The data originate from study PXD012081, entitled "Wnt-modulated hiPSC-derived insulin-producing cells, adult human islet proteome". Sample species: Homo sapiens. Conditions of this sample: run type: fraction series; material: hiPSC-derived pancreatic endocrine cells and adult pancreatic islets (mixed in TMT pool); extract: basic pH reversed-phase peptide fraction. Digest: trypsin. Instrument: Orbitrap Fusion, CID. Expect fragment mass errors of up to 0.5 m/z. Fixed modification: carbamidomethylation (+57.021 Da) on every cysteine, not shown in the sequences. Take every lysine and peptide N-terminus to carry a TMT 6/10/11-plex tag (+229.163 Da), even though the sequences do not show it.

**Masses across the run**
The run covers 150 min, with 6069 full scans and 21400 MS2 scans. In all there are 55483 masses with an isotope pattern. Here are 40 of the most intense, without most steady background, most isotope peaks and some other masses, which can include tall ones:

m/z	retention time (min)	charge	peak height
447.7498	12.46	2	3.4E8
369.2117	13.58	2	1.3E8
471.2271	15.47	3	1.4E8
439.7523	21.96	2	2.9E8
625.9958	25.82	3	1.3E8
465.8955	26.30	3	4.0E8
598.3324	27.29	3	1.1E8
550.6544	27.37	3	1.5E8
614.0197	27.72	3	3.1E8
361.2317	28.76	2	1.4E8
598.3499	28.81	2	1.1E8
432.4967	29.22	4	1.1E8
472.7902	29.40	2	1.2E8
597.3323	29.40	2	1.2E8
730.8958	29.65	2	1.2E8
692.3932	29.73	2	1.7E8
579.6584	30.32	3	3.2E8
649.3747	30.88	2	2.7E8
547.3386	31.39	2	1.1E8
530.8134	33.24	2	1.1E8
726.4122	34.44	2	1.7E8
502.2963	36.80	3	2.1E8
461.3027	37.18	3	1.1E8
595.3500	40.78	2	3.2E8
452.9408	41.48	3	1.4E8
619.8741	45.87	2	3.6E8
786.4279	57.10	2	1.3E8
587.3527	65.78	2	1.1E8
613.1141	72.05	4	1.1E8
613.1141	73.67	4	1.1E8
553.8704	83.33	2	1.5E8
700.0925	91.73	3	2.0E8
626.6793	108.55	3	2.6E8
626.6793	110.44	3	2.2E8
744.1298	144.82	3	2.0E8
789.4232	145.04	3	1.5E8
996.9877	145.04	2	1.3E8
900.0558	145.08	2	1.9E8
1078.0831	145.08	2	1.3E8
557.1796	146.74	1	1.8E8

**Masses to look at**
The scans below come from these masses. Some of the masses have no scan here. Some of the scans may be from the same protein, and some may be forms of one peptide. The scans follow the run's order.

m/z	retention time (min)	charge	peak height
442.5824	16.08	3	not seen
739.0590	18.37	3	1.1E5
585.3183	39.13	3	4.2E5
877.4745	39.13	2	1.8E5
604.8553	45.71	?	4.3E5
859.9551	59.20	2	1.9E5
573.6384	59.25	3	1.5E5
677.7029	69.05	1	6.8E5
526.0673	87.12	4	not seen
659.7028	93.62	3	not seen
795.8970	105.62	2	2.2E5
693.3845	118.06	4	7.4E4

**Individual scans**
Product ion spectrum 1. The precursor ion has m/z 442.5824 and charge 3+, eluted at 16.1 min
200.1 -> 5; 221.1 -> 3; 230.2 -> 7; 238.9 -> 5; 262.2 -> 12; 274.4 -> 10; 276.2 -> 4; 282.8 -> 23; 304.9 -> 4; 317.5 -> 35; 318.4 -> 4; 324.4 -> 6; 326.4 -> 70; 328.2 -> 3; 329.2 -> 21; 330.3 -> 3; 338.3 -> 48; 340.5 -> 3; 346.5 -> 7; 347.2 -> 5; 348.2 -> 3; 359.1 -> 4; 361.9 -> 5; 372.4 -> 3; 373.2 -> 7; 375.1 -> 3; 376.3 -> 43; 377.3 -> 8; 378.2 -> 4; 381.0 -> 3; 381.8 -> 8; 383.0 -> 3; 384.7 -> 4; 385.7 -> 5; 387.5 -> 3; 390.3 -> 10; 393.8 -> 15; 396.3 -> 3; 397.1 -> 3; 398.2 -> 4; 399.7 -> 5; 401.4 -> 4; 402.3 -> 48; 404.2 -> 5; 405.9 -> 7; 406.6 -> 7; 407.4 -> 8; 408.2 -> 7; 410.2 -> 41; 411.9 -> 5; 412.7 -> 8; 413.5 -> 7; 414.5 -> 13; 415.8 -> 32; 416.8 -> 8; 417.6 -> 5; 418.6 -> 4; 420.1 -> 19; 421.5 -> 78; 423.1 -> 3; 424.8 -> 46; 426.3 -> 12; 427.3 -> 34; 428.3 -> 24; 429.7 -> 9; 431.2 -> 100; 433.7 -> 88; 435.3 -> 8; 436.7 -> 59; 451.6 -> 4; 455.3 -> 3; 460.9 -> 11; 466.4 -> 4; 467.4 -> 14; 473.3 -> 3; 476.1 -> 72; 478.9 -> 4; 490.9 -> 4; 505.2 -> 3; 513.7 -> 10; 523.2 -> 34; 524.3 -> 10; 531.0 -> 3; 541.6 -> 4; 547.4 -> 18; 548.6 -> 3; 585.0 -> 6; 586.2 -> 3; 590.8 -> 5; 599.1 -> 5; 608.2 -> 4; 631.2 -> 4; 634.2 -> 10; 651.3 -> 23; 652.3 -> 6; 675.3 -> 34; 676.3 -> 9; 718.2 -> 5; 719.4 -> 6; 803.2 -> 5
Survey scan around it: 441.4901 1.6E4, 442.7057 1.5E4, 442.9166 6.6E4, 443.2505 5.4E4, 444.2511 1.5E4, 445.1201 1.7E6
Identified fragments:
  376.3 y1 +K
  523.2 y2 +M[+15.9949]
  262.2 y2 2+
  651.3 y3 +Q
  326.4 y3 2+
  390.3 y4 2+ +Q
  329.2 b1 +V
  547.4 b3 +M[+15.9949]A
  675.3 b4 +Q
  338.3 b4 2+
  402.3 b5 2+ +Q
  634.2 y3-NH3
  476.1 b2 or b6 2+
  436.7 precursor-H2O 3+
  377.3 y1 isotope
  524.3 y2 isotope
  548.6 b3 isotope
  652.3 y3 isotope
  676.3 b4 isotope
First choice: VM[+15.9949]AQQM[+15.9949]K 99%
Protein: Inactive phospholipase C-like protein 1 (PLCL1, Q15111)

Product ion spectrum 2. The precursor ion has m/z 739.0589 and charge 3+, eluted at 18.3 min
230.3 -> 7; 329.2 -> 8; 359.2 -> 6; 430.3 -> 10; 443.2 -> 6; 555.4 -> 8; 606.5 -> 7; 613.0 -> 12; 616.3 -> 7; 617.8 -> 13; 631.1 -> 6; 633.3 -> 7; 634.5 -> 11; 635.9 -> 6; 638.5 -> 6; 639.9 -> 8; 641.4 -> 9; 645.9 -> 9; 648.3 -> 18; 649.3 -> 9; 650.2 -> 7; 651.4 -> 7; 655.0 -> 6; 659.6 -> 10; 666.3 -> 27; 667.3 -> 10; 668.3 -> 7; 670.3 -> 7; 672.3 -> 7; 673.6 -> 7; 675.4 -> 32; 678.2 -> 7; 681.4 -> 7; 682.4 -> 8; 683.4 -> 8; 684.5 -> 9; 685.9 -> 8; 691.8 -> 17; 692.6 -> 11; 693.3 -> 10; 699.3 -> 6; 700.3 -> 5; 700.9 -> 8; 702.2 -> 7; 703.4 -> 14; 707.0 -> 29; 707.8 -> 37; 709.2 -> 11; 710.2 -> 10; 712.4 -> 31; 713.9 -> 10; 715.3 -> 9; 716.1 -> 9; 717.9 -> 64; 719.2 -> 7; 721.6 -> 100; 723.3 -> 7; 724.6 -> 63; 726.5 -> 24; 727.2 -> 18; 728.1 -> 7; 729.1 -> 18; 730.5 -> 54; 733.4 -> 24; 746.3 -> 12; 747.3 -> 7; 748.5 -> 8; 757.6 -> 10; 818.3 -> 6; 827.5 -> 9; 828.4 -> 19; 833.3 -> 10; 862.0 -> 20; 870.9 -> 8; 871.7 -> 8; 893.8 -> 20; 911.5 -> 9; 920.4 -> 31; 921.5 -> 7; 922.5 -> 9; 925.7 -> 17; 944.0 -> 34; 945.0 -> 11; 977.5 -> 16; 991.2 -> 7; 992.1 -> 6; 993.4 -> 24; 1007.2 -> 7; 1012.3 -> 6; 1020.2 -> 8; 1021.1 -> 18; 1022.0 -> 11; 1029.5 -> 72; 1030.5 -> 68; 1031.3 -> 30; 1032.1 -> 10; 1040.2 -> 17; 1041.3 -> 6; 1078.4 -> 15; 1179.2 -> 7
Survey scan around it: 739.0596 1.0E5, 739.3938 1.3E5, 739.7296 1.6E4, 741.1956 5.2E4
Identified fragments:
  746.3 y7
  833.3 y8 +S
  920.4 y9 +S
  1078.4 y11 +SA
  893.8 y17 2+
  944.0 y18 2+ +T
  329.2 b1 +V
  430.3 b2 +T
  683.4 b4 +PR
  613.0 b9 2+
  648.3 b10 2+ +A
  691.8 b11 2+ +S
  827.5 b14 2+ +SPS
  870.9 b15 2+ +S
  977.5 b17 2+ +VN
  1021.1 b18 2+ +S
  359.2 y3-NH3
  726.5 b12-H2O 2+
  862.0 b15-H2O 2+
  733.4 precursor-H2O 3+
  747.3 y7 isotope
  921.5 y9 isotope
First choice: VTPRPQQTSASSPSSVNSR 99%
Protein: Microtubule-associated tumor suppressor 1 (MTUS1, Q9ULD2)

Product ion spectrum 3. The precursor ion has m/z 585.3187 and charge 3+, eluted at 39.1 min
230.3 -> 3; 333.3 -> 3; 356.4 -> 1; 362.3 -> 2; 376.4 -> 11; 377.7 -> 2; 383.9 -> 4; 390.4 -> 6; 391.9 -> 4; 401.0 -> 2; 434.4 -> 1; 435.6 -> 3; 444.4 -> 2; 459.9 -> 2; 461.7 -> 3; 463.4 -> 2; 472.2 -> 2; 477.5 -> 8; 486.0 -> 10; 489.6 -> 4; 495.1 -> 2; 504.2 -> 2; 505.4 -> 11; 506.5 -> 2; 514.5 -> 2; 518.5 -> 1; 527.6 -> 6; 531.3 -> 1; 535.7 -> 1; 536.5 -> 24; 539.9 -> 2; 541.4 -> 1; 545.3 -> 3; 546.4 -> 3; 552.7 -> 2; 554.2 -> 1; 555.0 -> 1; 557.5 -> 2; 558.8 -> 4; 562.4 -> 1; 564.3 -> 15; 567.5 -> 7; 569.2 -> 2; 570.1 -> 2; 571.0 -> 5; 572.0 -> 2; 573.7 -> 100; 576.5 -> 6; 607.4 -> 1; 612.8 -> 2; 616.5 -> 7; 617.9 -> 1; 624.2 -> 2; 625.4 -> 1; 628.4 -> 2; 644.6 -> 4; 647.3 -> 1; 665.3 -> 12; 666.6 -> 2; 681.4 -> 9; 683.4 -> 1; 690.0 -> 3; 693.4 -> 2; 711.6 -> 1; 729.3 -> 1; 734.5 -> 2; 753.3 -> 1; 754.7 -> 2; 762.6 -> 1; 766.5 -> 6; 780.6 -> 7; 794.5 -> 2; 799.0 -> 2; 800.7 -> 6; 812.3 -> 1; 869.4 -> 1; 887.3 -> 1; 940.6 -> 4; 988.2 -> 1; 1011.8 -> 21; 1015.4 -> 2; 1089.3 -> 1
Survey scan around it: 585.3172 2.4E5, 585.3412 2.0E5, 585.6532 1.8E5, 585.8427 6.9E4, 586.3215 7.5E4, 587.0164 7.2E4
Identified fragments:
  376.4 y1 +K
  505.4 y2 +E
  665.3 y3 +C
  333.3 y3 2+
  766.5 y4 +T
  383.9 y4 2+
  628.4 b4
  800.7 b6 +TA
  690.0 b11 2+
  391.9 b6-H2O 2+
  486.0 b8-H2O 2+
  536.5 b9-H2O 2+
  616.5 b10-H2O 2+
  506.5 y2 isotope
First choice: GELVTASTTCEK 90%
Protein: Microtubule-associated tumor suppressor 1 (MTUS1, Q9ULD2)

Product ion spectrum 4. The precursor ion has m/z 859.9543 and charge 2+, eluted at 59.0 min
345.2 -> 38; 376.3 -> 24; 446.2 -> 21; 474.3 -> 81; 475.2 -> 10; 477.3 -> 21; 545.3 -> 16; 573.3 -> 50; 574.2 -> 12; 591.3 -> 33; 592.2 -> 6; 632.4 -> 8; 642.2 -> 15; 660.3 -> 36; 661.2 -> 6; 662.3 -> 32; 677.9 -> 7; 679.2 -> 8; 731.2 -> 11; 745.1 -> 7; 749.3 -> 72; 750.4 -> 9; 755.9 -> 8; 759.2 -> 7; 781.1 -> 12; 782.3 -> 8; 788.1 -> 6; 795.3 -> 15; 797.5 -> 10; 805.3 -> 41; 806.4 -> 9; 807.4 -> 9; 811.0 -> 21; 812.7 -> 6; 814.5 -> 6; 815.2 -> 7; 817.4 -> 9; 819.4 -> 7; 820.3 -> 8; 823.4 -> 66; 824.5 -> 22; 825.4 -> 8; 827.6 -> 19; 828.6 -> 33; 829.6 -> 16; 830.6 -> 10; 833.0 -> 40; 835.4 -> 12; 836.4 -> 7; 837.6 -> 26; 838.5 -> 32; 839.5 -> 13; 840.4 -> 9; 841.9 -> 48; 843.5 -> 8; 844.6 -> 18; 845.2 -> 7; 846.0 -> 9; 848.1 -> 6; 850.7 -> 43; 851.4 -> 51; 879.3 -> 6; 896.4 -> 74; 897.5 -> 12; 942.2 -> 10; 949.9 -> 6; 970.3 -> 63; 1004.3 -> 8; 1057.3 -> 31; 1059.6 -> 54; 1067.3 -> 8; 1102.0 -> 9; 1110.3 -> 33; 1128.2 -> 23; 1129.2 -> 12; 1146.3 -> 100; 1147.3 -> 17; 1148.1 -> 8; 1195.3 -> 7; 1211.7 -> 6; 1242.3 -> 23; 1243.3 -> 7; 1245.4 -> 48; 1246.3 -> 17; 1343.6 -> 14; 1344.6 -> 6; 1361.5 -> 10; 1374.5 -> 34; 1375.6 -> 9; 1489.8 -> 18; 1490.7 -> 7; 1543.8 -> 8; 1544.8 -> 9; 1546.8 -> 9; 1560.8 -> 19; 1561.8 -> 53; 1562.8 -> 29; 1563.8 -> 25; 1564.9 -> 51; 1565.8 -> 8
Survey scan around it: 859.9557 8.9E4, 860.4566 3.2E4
Identified fragments:
  376.3 y1 +K
  477.3 y2 +T
  591.3 y3 +N
  662.3 y4 +A
  749.3 y5 +S
  896.4 y6 +F
  1059.6 y7 +Y
  1146.3 y8 +S
  1245.4 y9 +V
  1374.5 y10 +E
  345.2 b1 +D
  474.3 b2 +E
  573.3 b3 +V
  660.3 b4 +S
  823.4 b5 +Y
  970.3 b6 +F
  1057.3 b7 +S
  1343.6 b10 +ANT
  879.3 y6-NH3
  642.2 b4-H2O
  805.3 b5-H2O
  446.2 a2
  545.3 a3
  632.4 a4
  850.7 precursor-H2O 2+
  475.2 b2 isotope
  574.2 b3 isotope
  592.2 y3 isotope
  661.2 b4 isotope
  750.4 y5 isotope
  806.4 b5-H2O isotope
  824.5 b5 isotope
  897.5 y6 isotope
  1147.3 y8 isotope
  1246.3 y9 isotope
  1344.6 b10 isotope
  1375.6 y10 isotope
First choice: DEVSYFSANTK 99%
Protein: Inactive phospholipase C-like protein 1 (PLCL1, Q15111)

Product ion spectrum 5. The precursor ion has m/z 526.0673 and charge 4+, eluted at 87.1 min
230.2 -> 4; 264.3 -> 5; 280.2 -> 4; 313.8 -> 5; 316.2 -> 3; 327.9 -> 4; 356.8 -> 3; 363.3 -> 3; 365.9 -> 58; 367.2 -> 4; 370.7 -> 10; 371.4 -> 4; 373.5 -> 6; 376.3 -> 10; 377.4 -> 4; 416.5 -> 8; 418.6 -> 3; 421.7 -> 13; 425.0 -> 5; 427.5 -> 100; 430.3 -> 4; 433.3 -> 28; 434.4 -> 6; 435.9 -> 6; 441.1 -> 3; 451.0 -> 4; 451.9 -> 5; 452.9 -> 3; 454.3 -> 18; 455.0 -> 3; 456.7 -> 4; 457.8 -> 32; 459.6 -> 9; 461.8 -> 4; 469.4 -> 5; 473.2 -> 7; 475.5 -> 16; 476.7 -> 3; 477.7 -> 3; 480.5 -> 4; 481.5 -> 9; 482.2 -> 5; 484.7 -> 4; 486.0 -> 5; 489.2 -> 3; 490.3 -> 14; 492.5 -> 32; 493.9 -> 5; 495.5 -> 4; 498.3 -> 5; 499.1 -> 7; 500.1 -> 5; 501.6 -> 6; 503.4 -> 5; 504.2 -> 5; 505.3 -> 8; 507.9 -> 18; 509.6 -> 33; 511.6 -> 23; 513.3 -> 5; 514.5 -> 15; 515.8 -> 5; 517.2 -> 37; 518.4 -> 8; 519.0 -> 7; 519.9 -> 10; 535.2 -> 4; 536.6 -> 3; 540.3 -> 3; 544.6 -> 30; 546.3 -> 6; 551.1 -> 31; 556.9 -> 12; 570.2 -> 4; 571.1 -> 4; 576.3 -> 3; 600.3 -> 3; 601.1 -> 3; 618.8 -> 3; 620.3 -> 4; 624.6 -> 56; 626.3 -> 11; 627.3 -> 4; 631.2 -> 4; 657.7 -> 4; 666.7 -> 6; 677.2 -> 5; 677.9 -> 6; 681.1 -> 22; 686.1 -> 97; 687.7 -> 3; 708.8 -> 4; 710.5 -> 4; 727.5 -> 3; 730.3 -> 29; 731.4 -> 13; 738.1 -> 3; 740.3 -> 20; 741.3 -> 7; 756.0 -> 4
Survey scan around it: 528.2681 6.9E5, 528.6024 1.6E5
Identified fragments:
  376.3 y1 +K
  433.3 y2 +G
  546.3 y3 +L
  730.3 y5 +PS
  365.9 y5 2+
  544.6 y6 2+ +K
  624.6 y7 2+ +C
  681.1 y8 2+ +L
  454.3 y8 3+
  492.5 y9 3+ +N
  626.3 b4
  740.3 b5 +N
  427.5 b6 2+ +L
  686.1 b8 2+ +CK
  434.4 y2 isotope
  627.3 b4 isotope
  731.4 y5 isotope
  741.3 b5 isotope
First choice: EAPVNLCKPSLGK with an M+1 precursor 99%
Protein: Microtubule-associated tumor suppressor 1 (MTUS1, Q9ULD2)

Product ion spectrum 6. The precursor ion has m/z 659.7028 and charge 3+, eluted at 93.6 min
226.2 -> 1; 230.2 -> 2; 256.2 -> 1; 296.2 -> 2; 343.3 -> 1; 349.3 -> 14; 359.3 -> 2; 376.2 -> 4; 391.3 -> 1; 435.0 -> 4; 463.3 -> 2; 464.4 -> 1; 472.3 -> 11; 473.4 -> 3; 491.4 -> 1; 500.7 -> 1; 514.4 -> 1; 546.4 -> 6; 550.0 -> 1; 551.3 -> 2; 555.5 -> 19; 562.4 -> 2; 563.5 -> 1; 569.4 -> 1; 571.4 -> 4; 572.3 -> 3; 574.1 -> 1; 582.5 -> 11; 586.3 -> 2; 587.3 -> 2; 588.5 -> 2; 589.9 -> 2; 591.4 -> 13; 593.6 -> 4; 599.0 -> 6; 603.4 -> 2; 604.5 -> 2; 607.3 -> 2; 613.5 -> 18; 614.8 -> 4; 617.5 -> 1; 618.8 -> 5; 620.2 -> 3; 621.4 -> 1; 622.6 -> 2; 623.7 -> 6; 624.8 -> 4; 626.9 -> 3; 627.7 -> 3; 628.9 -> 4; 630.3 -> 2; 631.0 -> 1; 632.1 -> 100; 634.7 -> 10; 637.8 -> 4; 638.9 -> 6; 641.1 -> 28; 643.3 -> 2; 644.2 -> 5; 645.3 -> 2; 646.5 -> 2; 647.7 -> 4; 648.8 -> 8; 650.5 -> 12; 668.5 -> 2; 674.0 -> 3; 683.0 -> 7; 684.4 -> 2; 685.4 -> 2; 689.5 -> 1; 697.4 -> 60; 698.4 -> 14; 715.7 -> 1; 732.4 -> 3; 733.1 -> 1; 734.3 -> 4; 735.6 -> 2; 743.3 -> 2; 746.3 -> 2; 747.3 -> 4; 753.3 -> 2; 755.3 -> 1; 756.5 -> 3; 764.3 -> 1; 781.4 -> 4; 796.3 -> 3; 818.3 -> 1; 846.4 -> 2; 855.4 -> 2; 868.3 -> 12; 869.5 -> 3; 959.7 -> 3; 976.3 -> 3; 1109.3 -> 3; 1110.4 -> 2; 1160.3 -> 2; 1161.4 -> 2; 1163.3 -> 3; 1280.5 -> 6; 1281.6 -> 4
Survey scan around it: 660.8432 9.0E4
Identified fragments:
  472.3 y4
  697.4 y6 +PQ
  349.3 y6 2+
  555.5 y10 2+
  599.0 y11 2+ +S
  634.7 y12 2+ +A
  683.0 y13 2+ +P
  732.4 y14 2+ +V
  613.5 b4
  781.4 b6 +PA
  868.3 b7 +S
  591.4 b10 2+ +PDT
  641.1 b11 2+ +V
  632.1 b11-H2O 2+
  582.5 b10-H2O 2+ or y5-H2O
  473.4 y4 isotope
  698.4 y6 isotope
  869.5 b7 isotope
First choice: GVQVPASPDTVPQPSLR 99%
Protein: Protein Jade-3 (JADE3, Q92613)

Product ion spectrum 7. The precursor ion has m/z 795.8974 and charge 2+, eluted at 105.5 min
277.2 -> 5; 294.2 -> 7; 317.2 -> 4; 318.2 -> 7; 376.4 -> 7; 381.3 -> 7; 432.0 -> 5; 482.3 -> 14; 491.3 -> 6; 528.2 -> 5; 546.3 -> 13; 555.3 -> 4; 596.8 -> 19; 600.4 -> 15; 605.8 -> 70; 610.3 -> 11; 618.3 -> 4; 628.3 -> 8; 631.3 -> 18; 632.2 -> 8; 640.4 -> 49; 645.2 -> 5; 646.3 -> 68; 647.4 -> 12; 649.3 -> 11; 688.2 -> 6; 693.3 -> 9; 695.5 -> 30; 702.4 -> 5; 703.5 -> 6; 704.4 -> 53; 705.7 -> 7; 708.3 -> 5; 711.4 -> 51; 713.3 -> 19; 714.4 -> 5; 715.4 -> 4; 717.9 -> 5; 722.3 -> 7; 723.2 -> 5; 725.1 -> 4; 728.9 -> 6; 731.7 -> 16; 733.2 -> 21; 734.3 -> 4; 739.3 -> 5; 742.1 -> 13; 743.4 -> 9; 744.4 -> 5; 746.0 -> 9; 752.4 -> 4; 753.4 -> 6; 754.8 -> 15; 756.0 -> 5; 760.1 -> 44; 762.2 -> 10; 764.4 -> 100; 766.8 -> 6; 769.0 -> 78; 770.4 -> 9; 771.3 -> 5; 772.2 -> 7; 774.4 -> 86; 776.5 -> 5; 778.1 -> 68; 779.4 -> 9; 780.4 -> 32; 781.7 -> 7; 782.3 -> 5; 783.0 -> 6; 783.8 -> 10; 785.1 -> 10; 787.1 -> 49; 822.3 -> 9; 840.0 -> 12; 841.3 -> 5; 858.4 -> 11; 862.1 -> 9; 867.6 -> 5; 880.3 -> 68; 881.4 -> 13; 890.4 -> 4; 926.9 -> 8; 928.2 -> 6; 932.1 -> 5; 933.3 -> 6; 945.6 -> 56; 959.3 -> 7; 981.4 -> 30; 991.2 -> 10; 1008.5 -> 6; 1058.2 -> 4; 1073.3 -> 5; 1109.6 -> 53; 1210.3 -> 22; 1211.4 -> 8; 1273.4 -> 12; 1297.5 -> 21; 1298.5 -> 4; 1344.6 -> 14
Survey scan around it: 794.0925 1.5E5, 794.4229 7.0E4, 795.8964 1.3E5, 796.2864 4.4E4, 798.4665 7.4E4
Identified fragments:
  482.3 y4
  610.3 y5 +Q
  711.4 y6 +T
  858.4 y7 +F
  945.6 y8 +S
  317.2 b1 +S
  432.0 b2 +D
  646.3 b4 +TI
  733.2 b5 +S
  880.3 b6 +F
  981.4 b7 +T
  1109.6 b8 +Q
  1210.3 b9 +T
  1297.5 b10 +S
  693.3 y6-H2O
  841.3 y7-NH3
  928.2 y8-NH3
  628.3 b4-H2O
  618.3 a4
  787.1 precursor-H2O 2+
  647.4 b4 isotope
  734.3 b5 isotope
  881.4 b6 isotope
  1211.4 b9 isotope
  1298.5 b10 isotope
First choice: SDTISFTQTSQF 99%
Protein: Excitatory amino acid transporter 3 (SLC1A1, P43005)

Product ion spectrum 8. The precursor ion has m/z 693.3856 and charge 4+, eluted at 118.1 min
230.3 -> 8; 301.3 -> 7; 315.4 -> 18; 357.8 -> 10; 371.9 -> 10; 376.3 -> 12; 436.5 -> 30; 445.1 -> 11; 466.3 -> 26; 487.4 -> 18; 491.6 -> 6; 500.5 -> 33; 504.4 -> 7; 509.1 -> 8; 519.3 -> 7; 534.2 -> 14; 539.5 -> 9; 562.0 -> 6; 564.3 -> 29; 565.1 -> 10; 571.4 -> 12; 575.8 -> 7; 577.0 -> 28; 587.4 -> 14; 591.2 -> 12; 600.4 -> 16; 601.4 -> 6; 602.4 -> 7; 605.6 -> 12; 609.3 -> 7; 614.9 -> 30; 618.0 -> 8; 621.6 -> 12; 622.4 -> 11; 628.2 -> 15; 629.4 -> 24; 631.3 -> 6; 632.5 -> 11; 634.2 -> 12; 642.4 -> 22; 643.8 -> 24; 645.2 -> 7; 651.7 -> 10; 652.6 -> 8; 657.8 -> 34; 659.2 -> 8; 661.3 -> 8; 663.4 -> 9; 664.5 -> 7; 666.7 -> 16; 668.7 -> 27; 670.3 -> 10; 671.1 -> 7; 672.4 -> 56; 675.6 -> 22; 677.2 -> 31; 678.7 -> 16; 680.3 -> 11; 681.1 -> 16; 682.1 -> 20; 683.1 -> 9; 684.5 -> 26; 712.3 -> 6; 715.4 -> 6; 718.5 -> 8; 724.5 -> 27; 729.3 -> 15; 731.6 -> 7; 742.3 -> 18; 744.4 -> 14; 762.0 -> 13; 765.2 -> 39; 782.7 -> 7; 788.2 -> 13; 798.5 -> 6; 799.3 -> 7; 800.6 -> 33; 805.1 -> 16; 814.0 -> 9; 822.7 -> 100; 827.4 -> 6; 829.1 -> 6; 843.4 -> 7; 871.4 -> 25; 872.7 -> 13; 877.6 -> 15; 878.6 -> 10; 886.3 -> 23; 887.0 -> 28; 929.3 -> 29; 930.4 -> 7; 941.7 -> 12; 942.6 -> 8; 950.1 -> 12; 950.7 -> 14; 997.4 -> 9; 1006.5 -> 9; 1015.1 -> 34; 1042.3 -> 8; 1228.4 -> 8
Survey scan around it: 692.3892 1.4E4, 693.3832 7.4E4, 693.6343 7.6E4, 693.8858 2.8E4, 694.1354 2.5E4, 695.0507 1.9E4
Identified fragments:
  487.4 y4
  600.4 y5 +I
  729.3 y6 +E
  929.3 y8 +EA
  765.2 y11 2+ +KEI
  822.7 y12 2+ +N[+0.9840]
  950.7 y14 2+ +QQ
  1015.1 y15 2+ +E
  677.2 y15 3+
  466.3 b2 +VH
  629.4 b3 +Y
  315.4 b3 2+
  742.3 b4 +L
  371.9 b4 2+
  871.4 b5 +E
  436.5 b5 2+
  500.5 b6 2+ +Q
  564.3 b7 2+ +Q
  657.8 b12 3+
  712.3 y6-NH3
  301.3 a1
  724.5 b4-H2O or b14 3+
  800.6 y7 or b9 2+
  930.4 y8 isotope
First choice: VHYLEQQN[+0.9840]KEIEAEIQALR 95%
Protein: Neurofilament medium polypeptide (NEFM, P07197)

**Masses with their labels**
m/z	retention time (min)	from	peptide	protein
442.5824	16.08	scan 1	VM[+15.9949]AQQM[+15.9949]K	PLCL1
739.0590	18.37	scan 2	VTPRPQQTSASSPSSVNSR	MTUS1
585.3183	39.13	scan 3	GELVTASTTCEK	MTUS1
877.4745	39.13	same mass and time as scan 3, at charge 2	GELVTASTTCEK	MTUS1
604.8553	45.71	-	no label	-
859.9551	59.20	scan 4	DEVSYFSANTK	PLCL1
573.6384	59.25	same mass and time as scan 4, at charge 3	DEVSYFSANTK	PLCL1
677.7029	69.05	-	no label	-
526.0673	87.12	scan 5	EAPVNLCKPSLGK with an M+1 precursor	MTUS1
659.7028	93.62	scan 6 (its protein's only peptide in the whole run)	GVQVPASPDTVPQPSLR	JADE3 (rests on one peptide)
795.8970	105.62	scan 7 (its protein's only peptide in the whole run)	SDTISFTQTSQF	SLC1A1 (rests on one peptide)
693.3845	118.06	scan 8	VHYLEQQN[+0.9840]KEIEAEIQALR	NEFM

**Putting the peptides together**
- Scans 1 and 4: 2 peptides of Inactive phospholipase C-like protein 1 (PLCL1, Q15111). These scans cover residues 502-508 and 702-712 of its 1095 residues.
- Scans 2, 3 and 5: 3 peptides of Microtubule-associated tumor suppressor 1 (MTUS1, Q9ULD2). These scans cover residues 469-481, 530-548 and 966-977 of its 1270 residues.